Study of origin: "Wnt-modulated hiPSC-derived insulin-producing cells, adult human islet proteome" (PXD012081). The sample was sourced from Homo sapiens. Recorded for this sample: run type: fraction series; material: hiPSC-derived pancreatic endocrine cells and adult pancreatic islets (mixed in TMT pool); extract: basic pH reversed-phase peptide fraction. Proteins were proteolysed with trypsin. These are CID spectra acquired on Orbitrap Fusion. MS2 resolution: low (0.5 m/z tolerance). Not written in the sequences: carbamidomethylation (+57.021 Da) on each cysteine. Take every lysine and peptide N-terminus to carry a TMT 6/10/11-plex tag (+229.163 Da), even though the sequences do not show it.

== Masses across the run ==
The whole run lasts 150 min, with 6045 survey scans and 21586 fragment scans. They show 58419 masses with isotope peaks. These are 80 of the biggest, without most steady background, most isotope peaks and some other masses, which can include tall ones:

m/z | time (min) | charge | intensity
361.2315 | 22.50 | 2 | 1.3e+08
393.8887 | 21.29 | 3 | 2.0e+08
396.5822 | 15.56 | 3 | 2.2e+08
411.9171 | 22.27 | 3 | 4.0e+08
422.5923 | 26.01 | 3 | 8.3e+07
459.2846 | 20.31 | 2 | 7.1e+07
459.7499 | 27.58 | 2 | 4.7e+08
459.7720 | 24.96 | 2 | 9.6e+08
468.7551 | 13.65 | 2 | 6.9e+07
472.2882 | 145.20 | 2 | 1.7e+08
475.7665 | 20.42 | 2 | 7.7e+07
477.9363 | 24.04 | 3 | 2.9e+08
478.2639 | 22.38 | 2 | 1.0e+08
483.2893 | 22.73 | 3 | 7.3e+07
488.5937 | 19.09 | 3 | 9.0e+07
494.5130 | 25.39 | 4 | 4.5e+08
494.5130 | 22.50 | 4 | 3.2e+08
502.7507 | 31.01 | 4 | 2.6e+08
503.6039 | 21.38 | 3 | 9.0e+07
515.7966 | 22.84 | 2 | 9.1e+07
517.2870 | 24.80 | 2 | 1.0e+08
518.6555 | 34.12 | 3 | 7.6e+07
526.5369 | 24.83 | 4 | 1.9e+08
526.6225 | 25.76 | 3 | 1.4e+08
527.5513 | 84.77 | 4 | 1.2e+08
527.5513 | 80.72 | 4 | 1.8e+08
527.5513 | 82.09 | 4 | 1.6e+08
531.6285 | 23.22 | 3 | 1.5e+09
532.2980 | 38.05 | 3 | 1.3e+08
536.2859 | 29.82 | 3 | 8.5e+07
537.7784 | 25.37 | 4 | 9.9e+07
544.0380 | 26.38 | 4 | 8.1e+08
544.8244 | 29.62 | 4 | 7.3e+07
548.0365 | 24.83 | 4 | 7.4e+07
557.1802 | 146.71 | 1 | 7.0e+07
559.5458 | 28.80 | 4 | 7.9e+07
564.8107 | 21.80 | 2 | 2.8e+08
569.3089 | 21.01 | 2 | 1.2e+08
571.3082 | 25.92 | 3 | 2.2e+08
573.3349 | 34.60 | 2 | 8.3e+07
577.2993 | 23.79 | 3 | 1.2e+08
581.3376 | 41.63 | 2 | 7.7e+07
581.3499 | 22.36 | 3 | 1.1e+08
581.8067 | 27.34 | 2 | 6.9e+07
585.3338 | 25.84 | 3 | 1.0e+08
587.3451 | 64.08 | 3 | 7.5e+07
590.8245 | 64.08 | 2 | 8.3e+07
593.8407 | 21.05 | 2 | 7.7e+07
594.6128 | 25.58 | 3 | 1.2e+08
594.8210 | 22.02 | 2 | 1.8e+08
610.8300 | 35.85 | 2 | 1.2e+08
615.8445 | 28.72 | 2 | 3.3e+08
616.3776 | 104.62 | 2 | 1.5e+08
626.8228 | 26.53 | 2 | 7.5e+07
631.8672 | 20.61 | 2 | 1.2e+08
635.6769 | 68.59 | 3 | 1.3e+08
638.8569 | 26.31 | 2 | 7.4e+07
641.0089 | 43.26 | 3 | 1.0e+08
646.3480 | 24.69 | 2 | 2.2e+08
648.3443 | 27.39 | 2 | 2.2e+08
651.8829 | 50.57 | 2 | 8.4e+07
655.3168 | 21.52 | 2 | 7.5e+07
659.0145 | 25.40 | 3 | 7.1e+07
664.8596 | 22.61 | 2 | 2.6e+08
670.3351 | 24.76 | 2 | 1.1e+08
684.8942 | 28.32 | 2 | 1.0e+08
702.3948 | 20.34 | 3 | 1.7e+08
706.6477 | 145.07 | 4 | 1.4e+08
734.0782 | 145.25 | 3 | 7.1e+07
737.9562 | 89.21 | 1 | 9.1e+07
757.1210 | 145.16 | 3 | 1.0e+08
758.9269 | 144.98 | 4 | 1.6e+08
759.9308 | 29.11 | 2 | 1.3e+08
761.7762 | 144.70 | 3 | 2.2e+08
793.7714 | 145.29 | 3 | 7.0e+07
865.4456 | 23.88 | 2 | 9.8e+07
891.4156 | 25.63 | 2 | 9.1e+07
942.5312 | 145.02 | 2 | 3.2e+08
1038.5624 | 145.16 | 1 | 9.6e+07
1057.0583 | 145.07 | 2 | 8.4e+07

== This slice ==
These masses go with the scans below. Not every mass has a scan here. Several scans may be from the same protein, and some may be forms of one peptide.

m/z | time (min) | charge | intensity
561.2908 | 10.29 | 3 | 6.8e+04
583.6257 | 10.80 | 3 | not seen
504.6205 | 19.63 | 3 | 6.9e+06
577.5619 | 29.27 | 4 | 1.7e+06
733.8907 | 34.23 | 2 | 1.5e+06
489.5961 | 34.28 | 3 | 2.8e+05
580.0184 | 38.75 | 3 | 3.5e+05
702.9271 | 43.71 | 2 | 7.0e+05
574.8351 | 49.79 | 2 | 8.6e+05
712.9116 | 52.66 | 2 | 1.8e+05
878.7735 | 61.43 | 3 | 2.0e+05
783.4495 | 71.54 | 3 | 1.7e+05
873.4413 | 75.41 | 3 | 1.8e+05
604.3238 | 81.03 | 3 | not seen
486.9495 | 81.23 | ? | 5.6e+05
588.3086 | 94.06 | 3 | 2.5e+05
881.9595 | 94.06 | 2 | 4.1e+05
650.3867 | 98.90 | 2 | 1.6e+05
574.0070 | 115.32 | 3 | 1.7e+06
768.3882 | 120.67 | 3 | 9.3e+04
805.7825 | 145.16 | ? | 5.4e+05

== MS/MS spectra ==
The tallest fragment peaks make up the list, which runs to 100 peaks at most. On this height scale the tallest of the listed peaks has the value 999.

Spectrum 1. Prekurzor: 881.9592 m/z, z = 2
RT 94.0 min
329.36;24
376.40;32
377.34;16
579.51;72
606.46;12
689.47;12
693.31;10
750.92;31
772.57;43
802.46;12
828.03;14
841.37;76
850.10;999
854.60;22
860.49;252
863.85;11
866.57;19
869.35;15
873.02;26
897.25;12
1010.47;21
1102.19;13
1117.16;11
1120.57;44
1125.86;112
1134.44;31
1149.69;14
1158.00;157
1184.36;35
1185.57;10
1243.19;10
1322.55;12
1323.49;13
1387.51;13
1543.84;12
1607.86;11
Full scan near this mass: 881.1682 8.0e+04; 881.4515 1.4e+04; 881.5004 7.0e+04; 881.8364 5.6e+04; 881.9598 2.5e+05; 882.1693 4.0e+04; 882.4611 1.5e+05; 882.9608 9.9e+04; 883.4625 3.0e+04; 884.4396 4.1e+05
Sequence: FSDNGFLM(+15.99)TEK
Confidence: high, 90%
Protein: Beta-mannosidase (MANBA, O00462)
Peak labels: 376.40 y1, 606.46 y3, 579.51 b3, 1010.47 b7, 1158.00 b8, 873.02 prec-H2O^2+

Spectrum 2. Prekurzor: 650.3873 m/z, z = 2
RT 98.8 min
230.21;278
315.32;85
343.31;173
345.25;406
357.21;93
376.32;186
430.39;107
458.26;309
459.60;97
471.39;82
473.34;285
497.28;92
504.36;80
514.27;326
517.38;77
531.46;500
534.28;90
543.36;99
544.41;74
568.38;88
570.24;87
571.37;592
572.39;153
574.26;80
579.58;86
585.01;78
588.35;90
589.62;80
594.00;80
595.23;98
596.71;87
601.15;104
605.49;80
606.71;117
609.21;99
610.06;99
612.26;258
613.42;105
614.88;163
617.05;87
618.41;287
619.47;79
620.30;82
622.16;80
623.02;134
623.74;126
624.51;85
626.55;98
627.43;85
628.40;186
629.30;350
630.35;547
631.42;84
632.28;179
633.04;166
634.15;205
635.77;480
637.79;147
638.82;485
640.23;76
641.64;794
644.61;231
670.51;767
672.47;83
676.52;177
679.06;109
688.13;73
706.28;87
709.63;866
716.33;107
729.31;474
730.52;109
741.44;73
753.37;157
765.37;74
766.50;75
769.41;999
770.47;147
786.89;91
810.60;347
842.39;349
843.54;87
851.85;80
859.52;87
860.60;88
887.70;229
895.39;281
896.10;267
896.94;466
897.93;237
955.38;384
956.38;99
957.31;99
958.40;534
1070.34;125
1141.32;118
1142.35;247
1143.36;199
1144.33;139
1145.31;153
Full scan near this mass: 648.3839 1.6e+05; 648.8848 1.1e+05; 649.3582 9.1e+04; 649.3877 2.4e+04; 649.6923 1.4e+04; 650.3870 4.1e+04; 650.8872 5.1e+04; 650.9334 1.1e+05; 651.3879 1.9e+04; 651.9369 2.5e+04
Sequence: DLLVVPMQR
Confidence: very high, 98%
Protein: Guanine nucleotide exchange factor VAV2 (VAV2, P52735) (or a close relative)
Peak labels: 531.46 y4, 630.35 y5, 729.31 y6, 842.39 y7, 955.38 y8, 345.25 b1, 458.26 b2, 571.37 b3, 670.51 b4, 769.41 b5, 430.39 a2, 543.36 a3, 741.44 a5, 641.64 prec-H2O^2+, 572.39 b3 isotope, 631.42 y5 isotope, 770.47 b5 isotope, 843.54 y7 isotope, 956.38 y8 isotope

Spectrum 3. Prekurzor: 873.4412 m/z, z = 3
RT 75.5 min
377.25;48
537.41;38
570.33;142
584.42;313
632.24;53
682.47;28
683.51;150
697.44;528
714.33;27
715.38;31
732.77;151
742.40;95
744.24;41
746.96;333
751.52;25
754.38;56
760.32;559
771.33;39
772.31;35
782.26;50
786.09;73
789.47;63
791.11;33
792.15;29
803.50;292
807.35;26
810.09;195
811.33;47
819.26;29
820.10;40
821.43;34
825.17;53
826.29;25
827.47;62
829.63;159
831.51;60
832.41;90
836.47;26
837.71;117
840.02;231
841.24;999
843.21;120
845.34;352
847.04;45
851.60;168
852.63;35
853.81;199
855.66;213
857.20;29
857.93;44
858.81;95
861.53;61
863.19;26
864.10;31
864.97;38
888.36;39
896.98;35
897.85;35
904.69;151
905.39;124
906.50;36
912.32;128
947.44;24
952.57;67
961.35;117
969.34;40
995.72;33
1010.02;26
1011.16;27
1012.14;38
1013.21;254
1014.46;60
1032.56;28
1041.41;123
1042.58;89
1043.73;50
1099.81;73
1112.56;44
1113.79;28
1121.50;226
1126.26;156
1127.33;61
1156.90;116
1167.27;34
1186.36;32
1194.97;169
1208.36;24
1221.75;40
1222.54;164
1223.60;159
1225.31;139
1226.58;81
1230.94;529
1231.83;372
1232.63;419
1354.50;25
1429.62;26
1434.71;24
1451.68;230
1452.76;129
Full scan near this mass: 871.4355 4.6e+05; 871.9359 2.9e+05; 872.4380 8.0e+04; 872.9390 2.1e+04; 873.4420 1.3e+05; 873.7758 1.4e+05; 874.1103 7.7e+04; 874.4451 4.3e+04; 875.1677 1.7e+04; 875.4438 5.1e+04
Sequence: FCGSEKPEVITSQYNNMR
Confidence: very high, 99%
Protein: Bone morphogenetic protein 1 (BMP1, P13497)
Peak labels: 825.17 y6, 912.32 y7, 1013.21 y8, 1126.26 y9, 1225.31 y10, 1354.50 y11, 1451.68 y12, 904.69 y13^2+, 969.34 y14^2+, 1041.41 y16^2+, 1121.50 y17^2+, 810.09 b5, 584.42 b6^2+, 746.96 b9^2+, 803.50 b10^2+, 853.81 b11^2+, 961.35 b13^2+, 1156.90 b16^2+, 1222.54 b17^2+, 697.44 b8^2+ or y5, 845.34 b11-NH3^2+ or b11-H2O^2+, 826.29 y6 isotope, 1127.33 y9 isotope, 1452.76 y12 isotope

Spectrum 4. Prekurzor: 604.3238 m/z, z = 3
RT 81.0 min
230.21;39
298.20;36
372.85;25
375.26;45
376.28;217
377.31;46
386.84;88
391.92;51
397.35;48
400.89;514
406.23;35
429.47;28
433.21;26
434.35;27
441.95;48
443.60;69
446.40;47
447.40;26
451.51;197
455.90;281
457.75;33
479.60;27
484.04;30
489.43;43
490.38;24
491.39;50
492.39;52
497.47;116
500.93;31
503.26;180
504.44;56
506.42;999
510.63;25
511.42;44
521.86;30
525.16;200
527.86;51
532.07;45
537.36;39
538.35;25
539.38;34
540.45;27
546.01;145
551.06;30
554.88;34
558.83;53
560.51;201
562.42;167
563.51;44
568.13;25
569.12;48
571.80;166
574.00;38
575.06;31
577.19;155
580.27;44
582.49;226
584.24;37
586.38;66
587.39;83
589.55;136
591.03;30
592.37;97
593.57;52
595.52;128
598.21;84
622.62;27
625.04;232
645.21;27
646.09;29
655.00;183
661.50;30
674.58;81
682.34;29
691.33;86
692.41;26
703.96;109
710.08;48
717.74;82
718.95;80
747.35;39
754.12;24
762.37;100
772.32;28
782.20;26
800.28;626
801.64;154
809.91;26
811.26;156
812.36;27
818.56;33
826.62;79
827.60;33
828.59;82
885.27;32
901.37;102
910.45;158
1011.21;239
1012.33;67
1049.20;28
Sequence: M(+15.99)GFTEVTPVTGASLR
Confidence: very high, 99%
Protein: Double-stranded RNA-specific adenosine deaminase (ADAR, P55265)
Peak labels: 375.26 y3, 503.26 y5, 800.28 y8, 400.89 y8^2+, 901.37 y9, 451.51 y9^2+, 717.74 y14^2+, 682.34 b4, 811.26 b5, 910.45 b6, 1011.21 b7, 506.42 b7^2+, 655.00 b10^2+, 762.37 b13^2+, 504.44 y5 isotope, 812.36 b5 isotope, 1012.33 b7 isotope

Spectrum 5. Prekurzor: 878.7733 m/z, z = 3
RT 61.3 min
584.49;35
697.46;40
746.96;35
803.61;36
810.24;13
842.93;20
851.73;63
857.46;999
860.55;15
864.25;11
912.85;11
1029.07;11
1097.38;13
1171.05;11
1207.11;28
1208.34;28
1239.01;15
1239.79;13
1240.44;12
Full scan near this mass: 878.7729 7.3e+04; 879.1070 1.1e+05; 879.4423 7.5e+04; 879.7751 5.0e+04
Against scan 3, the neutral mass is about 16.00 Da heavier. The peaks in common include that scan's b6^2+, b9^2+ and b10^2+.
Sequence: FCGSEKPEVITSQYNNM(+15.99)R
Confidence: high, 90%
Protein: Bone morphogenetic protein 1 (BMP1, P13497)
Peak labels: 584.49 b6^2+, 697.46 b8^2+, 746.96 b9^2+, 803.61 b10^2+

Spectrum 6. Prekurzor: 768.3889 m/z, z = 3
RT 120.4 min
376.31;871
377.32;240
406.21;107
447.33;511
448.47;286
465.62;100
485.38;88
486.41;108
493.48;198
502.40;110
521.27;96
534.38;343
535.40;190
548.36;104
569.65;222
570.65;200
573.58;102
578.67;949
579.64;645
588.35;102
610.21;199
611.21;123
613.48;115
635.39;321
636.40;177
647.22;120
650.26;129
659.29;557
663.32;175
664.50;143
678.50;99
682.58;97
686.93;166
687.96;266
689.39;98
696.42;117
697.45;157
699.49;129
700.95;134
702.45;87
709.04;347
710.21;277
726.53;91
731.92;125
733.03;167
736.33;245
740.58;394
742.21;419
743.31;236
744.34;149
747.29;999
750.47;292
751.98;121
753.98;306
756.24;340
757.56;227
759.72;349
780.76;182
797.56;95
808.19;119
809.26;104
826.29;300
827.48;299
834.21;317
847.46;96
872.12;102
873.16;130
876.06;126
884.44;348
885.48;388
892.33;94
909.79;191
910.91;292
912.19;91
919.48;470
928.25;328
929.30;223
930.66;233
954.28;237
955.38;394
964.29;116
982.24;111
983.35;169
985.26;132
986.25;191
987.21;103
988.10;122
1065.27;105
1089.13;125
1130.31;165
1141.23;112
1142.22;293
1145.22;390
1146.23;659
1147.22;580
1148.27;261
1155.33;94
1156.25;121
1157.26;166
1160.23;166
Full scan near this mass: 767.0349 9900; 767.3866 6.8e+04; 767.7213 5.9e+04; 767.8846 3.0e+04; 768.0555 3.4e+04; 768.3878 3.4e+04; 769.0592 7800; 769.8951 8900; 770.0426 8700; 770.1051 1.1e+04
Sequence: unidentified

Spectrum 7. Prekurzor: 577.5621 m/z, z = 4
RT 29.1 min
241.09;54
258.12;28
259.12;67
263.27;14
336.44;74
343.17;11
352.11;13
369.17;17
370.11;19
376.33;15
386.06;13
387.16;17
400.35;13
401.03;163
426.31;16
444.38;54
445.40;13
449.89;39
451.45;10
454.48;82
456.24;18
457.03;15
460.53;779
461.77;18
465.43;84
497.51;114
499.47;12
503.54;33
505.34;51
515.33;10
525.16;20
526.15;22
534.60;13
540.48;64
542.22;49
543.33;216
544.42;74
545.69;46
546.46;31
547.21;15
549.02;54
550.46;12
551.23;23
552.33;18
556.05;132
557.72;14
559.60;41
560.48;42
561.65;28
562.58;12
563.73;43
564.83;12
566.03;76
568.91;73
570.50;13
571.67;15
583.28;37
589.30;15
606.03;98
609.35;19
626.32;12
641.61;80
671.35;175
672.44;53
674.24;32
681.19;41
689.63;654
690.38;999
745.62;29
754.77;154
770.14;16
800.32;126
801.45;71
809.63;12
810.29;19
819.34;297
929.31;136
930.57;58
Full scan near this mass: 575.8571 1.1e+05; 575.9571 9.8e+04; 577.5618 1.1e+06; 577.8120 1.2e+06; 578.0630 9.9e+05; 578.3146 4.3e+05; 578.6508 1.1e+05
Sequence: LTVQEEPATTNREPSHIR
Confidence: very high, 99%
Protein: Glutathione S-transferase C-terminal domain-containing protein (GSTCD, Q8NEC7)
Peak labels: 606.03 y10^2+, 689.63 y12^2+, 460.53 y12^3+, 754.77 y13^2+, 819.34 y14^2+, 444.38 b2, 543.33 b3, 671.35 b4, 800.32 b5, 929.31 b6, 465.43 b6^2+, 454.48 y12-H2O^3+ or y12-NH3^3+, 497.51 y13-H2O^3+ or y13-NH3^3+, 641.61 y11^2+ or b10-H2O^2+, 445.40 b2 isotope, 544.42 b3 isotope, 672.44 b4 isotope, 801.45 b5 isotope

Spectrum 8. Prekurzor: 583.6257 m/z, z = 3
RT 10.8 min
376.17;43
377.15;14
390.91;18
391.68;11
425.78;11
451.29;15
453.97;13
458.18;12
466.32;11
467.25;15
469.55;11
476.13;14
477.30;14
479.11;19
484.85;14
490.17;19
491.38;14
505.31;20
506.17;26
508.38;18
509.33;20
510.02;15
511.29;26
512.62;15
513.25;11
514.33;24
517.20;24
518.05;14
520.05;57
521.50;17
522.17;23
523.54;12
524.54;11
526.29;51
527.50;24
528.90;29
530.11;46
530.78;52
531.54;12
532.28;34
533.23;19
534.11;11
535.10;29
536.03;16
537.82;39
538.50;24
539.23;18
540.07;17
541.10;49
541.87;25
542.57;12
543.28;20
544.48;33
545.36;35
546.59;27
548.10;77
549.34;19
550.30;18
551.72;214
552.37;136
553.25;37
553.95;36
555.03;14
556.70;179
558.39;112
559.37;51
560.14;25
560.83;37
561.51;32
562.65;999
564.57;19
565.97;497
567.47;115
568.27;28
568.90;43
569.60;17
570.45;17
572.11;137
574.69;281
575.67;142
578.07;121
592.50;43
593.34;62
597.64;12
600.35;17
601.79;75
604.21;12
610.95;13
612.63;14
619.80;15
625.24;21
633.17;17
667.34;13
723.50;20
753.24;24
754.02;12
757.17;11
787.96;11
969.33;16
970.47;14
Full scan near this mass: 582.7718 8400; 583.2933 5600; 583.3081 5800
Sequence: M(+15.99)QQM(+15.99)SEQVHTLR
Confidence: high, 90%
Protein: Golgin subfamily A member 2 (GOLGA2, Q08379)
Peak labels: 526.29 y4, 625.24 y5, 505.31 b2, 562.65 b7^2+, 578.07 prec-H2O^3+

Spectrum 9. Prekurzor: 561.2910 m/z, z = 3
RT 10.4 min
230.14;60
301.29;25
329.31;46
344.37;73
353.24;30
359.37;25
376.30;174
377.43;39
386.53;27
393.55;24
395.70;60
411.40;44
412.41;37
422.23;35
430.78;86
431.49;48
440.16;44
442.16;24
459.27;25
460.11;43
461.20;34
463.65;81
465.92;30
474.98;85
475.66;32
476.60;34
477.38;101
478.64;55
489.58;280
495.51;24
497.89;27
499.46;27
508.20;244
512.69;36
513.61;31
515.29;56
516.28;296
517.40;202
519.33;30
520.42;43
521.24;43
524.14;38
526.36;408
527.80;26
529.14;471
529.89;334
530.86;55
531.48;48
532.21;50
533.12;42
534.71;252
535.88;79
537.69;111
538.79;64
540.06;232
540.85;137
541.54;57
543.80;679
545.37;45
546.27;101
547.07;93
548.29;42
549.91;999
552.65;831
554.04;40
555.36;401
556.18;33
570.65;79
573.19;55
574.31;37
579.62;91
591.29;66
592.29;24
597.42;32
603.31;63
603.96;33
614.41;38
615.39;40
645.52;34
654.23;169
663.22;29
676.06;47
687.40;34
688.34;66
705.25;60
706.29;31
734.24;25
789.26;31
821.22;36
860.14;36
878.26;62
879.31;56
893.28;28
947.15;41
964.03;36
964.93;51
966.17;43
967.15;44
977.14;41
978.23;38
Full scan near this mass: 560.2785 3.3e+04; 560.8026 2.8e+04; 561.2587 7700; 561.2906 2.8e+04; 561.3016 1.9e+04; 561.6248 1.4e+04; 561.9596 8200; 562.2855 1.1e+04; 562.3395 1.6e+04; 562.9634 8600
Sequence: NN(+0.98)M(+15.99)QSGVNNTK
Confidence: moderate, 80%
Lower-ranked matches: N(+0.98)NM(+15.99)QSGVNNTK - very low, 15%
Protein: NADH dehydrogenase [ubiquinone] iron-sulfur protein 4, mitochondrial (NDUFS4, O43181)
Peak labels for the first candidate: 376.30 y1, 477.38 y2, 591.29 y3, 474.98 y7^2+, 734.24 b4, 489.58 b7^2+, 546.27 b8^2+, 654.23 b10^2+, 529.89 y8-H2O^2+, 430.78 b6-H2O^2+, 555.36 prec-H2O^3+, 377.43 y1 isotope, 592.29 y3 isotope

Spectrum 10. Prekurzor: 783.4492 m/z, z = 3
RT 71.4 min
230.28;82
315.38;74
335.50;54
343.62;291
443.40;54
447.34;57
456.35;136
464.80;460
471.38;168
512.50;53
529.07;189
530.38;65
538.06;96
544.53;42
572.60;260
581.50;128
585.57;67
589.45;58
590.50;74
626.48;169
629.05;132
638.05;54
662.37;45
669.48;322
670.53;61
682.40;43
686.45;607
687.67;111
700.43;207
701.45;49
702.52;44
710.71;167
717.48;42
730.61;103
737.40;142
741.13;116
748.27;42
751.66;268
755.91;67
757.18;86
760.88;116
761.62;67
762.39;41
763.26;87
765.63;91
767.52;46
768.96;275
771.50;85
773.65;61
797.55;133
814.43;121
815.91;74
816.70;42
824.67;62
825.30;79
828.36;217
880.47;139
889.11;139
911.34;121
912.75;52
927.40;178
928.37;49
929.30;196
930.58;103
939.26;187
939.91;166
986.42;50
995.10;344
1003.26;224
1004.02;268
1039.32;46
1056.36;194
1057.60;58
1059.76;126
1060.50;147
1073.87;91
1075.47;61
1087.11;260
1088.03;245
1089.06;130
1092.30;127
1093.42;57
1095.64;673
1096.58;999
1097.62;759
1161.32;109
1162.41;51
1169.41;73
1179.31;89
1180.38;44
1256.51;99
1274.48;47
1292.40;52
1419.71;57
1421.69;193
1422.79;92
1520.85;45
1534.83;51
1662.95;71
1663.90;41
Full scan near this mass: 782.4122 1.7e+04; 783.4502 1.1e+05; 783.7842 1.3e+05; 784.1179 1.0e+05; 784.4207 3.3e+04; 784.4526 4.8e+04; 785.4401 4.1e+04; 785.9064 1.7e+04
Sequence: LQTQQTYSIELQPGKR
Confidence: very high, 99%
Protein: Beta-mannosidase (MANBA, O00462)
Peak labels: 589.45 y3, 686.45 y4, 814.43 y5, 927.40 y6, 1056.36 y7, 529.07 y7^2+, 585.57 y8^2+, 629.05 y9^2+, 1419.71 y10, 710.71 y10^2+, 1520.85 y11, 760.88 y11^2+, 889.11 y13^2+, 939.91 y14^2+, 1004.02 y15^2+, 669.48 y15^3+, 471.38 b2, 700.43 b4, 828.36 b5, 590.50 b8^2+, 1421.69 b10, 1534.83 b11, 1662.95 b12, 797.55 y5-NH3, 930.58 y14-H2O^2+, 682.40 b4-H2O, 911.34 b6-H2O, 1075.47 b7-NH3, 581.50 b8-H2O^2+, 638.05 b9-H2O^2+, 315.38 a1, 443.40 a2, 701.45 b4 isotope, 928.37 y6 isotope, 1422.79 b10 isotope, 1663.90 b12 isotope

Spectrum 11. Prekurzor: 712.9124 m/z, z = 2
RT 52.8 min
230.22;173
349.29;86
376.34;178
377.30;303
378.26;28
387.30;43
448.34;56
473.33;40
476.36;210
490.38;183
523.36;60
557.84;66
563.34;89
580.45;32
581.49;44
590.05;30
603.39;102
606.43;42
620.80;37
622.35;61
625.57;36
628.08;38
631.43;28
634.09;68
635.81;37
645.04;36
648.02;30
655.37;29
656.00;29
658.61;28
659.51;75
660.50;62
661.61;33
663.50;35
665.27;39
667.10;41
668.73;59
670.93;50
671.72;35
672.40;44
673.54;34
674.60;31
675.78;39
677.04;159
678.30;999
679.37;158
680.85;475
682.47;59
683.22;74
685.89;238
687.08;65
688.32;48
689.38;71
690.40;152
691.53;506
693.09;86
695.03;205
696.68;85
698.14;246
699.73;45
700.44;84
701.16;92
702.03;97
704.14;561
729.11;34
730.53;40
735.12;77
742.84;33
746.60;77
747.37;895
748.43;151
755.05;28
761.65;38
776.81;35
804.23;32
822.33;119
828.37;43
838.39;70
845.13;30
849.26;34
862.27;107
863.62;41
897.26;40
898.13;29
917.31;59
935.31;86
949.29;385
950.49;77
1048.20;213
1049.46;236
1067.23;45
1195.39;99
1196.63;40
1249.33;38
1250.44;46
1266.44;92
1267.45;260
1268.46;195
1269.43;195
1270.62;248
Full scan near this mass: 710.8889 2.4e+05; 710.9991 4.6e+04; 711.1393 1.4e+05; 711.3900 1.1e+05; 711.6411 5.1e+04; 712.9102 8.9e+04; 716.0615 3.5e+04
Sequence: FVSDGSINK
Confidence: very high, 99%
Protein: Bone morphogenetic protein 1 (BMP1, P13497) (or a close relative)
Peak labels: 376.34 y1, 490.38 y2, 603.39 y3, 690.40 y4, 747.37 y5, 862.27 y6, 949.29 y7, 377.30 b1, 476.36 b2, 563.34 b3, 678.30 b4, 822.33 b6, 935.31 b7, 1049.46 b8, 473.33 y2-NH3, 672.40 y4-H2O, 349.29 a1, 448.34 a2, 704.14 prec-H2O^2+, 378.26 b1 isotope, 679.37 b4 isotope, 748.43 y5 isotope

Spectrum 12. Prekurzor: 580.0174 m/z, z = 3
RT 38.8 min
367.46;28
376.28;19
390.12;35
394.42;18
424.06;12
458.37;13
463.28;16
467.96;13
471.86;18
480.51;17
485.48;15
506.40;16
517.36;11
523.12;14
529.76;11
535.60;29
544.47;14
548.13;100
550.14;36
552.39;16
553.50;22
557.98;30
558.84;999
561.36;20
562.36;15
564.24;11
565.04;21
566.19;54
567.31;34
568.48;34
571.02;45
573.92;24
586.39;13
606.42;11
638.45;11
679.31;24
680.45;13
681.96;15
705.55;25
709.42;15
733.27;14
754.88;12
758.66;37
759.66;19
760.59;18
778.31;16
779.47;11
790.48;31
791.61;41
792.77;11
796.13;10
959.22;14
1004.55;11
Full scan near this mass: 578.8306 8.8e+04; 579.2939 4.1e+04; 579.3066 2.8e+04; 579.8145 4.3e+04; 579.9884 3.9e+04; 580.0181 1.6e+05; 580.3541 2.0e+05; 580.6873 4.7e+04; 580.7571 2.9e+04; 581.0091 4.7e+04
Sequence: SYEADPLKK
Confidence: high, 90%
Protein: Glutathione S-transferase C-terminal domain-containing protein (GSTCD, Q8NEC7)
Peak labels: 367.46 y2^2+

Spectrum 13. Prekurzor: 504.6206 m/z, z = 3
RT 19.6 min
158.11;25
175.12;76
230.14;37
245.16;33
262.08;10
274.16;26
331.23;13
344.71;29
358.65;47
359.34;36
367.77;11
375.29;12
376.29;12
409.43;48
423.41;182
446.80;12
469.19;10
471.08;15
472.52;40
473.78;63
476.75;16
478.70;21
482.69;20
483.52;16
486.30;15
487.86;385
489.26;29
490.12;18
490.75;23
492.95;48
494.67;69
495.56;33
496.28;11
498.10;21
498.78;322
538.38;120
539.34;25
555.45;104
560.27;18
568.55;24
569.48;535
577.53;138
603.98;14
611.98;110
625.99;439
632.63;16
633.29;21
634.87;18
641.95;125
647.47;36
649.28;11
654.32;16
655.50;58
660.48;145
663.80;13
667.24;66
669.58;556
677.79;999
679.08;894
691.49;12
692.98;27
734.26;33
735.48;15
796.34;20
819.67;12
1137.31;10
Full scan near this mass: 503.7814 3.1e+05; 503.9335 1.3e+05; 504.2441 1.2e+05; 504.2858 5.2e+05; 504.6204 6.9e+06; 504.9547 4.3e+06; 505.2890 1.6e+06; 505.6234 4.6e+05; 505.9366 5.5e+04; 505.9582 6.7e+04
Sequence: EKEEYISR
Confidence: very high, 99%
Protein: Golgin subfamily A member 2 (GOLGA2, Q08379)
Peak labels: 175.12 y1, 538.38 y4, 667.24 y5, 796.34 y6, 577.53 y7^2+, 359.34 b1, 358.65 b2^2+, 423.41 b3^2+, 487.86 b4^2+, 569.48 b5^2+, 625.99 b6^2+, 669.58 b7^2+, 158.11 y1-NH3, 245.16 y2-NH3, 660.48 b7-H2O^2+, 498.78 prec-H2O^3+, 539.34 y4 isotope

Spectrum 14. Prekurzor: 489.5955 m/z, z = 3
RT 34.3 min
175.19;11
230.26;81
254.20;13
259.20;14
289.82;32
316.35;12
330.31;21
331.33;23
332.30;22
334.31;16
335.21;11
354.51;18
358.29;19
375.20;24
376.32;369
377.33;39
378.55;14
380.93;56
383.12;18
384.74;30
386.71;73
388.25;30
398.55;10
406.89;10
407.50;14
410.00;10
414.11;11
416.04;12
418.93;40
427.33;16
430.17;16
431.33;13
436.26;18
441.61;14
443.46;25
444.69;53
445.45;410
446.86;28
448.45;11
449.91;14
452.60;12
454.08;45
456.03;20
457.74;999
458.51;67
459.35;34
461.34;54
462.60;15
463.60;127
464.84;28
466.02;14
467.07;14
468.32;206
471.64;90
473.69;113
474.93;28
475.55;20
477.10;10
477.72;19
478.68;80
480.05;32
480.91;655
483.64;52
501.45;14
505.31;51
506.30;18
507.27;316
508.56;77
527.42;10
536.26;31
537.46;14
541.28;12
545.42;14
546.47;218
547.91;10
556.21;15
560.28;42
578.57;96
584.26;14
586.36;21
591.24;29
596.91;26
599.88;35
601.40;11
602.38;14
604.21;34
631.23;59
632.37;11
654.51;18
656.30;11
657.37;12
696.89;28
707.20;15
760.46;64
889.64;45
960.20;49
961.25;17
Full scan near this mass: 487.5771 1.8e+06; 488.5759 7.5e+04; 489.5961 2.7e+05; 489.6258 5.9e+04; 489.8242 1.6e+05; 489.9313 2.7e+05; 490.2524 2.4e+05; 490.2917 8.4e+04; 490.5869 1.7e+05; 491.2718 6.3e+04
Sequence: QMAAEEAMK
Confidence: very high, 98%
Protein: Double-stranded RNA-specific adenosine deaminase (ADAR, P55265)
Peak labels: 376.32 y1, 507.27 y2, 578.57 y3, 418.93 y5^2+, 560.28 b3, 631.23 b4, 760.46 b5, 380.93 b5^2+, 445.45 b6^2+, 480.91 b7^2+, 471.64 b7-H2O^2+, 330.31 a1, 461.34 a2, 546.47 b8^2+ or y8-H2O^2+, 377.33 y1 isotope, 632.37 b4 isotope

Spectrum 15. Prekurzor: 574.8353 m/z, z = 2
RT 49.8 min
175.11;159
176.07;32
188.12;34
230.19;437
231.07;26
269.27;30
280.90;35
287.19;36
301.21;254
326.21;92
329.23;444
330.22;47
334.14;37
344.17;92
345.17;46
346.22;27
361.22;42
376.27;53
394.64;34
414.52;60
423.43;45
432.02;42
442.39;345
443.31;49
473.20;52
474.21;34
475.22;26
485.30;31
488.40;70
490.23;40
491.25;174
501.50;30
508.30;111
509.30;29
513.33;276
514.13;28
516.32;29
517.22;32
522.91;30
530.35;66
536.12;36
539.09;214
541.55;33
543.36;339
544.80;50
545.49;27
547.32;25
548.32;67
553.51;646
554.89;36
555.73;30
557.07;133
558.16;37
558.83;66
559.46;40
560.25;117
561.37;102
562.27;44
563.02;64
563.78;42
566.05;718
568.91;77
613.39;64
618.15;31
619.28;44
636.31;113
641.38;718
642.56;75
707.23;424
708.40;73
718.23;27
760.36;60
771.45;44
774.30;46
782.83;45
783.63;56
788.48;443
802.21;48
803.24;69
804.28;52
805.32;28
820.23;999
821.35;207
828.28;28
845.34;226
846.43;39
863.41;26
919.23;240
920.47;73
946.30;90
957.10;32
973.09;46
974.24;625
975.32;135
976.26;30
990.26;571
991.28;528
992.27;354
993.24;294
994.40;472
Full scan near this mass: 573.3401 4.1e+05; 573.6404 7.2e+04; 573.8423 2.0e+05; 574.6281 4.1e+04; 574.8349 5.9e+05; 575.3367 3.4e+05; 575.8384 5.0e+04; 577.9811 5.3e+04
Sequence: VLAQFGER
Confidence: very high, 99%
Protein: Nischarin (NISCH, Q9Y2I1)
Peak labels: 175.11 y1, 361.22 y3, 508.30 y4, 636.31 y5, 707.23 y6, 820.23 y7, 329.23 b1, 442.39 b2, 513.33 b3, 641.38 b4, 788.48 b5, 845.34 b6, 344.17 y3-NH3, 490.23 y4-H2O, 491.25 y4-NH3, 619.28 y5-NH3, 771.45 b5-NH3, 301.21 a1, 485.30 a3, 566.05 prec-H2O^2+, 443.31 b2 isotope, 509.30 y4 isotope, 642.56 b4 isotope, 708.40 y6 isotope, 821.35 y7 isotope, 846.43 b6 isotope

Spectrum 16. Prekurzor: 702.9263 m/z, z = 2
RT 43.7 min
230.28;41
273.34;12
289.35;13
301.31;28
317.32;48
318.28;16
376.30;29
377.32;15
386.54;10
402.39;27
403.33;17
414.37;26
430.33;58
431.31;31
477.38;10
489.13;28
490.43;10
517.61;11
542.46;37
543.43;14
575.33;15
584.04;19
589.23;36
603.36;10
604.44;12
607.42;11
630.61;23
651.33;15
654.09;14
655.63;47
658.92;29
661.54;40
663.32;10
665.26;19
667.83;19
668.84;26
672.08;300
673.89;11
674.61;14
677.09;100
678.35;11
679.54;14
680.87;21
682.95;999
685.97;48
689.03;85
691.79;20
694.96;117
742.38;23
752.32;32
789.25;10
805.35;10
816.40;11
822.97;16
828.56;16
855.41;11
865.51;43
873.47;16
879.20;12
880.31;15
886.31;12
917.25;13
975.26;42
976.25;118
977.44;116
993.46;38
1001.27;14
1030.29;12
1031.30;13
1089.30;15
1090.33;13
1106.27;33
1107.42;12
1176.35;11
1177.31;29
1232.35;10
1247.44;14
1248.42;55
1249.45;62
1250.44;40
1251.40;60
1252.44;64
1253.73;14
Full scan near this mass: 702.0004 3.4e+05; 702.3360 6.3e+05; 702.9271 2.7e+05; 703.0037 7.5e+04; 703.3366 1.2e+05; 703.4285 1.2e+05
Sequence: SLGVDSQIK
Confidence: very low, 30%
Lower-ranked matches: AESTAVQLK - very low, 30%
Peak labels for the first candidate: 376.30 y1, 317.32 b1, 430.33 b2, 402.39 a2

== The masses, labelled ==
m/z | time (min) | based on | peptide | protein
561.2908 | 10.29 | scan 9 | NN(+0.98)M(+15.99)QSGVNNTK (site uncertain) | NDUFS4
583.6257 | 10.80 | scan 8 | M(+15.99)QQM(+15.99)SEQVHTLR | GOLGA2
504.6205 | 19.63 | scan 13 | EKEEYISR | GOLGA2
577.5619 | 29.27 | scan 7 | LTVQEEPATTNREPSHIR | GSTCD
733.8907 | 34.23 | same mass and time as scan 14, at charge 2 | QMAAEEAMK | ADAR
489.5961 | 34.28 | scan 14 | QMAAEEAMK | ADAR
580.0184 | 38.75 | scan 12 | SYEADPLKK | GSTCD
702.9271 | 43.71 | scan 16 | SLGVDSQIK (only a guess) | -
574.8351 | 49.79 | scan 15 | VLAQFGER | NISCH
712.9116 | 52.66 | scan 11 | FVSDGSINK | BMP1 (or a close relative)
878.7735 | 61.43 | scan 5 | FCGSEKPEVITSQYNNM(+15.99)R | BMP1
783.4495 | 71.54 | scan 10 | LQTQQTYSIELQPGKR | MANBA
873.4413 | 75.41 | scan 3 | FCGSEKPEVITSQYNNMR | BMP1
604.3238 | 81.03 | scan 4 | M(+15.99)GFTEVTPVTGASLR | ADAR
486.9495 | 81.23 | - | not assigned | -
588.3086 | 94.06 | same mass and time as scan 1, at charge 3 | FSDNGFLM(+15.99)TEK | MANBA
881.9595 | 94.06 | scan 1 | FSDNGFLM(+15.99)TEK | MANBA
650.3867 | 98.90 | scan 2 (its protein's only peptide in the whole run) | DLLVVPMQR | VAV2 (or a close relative) (rests on one peptide)
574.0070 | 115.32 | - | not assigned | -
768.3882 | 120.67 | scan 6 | not assigned | -
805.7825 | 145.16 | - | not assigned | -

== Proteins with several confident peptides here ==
- Scans 1 and 10: 2 peptides of Beta-mannosidase (MANBA, O00462). These scans cover residues 258-273 and 839-849 of its 879 residues.
- Scans 3, 5 and 11: 2 peptides of Bone morphogenetic protein 1 (BMP1, P13497). These scans cover residues 529-537 and 665-682 of its 986 residues. 1 of the peptides could also come from a close relative.
- Scans 4 and 14: 2 peptides of Double-stranded RNA-specific adenosine deaminase (ADAR, P55265). These scans cover residues 670-678 and 802-816 of its 1226 residues.
- Scans 7 and 12: 2 peptides of Glutathione S-transferase C-terminal domain-containing protein (GSTCD, Q8NEC7). These scans cover residues 116-124 and 246-263 of its 633 residues.
- Scans 8 and 13: 2 peptides of Golgin subfamily A member 2 (GOLGA2, Q08379). These scans cover residues 411-422 and 863-870 of its 1002 residues.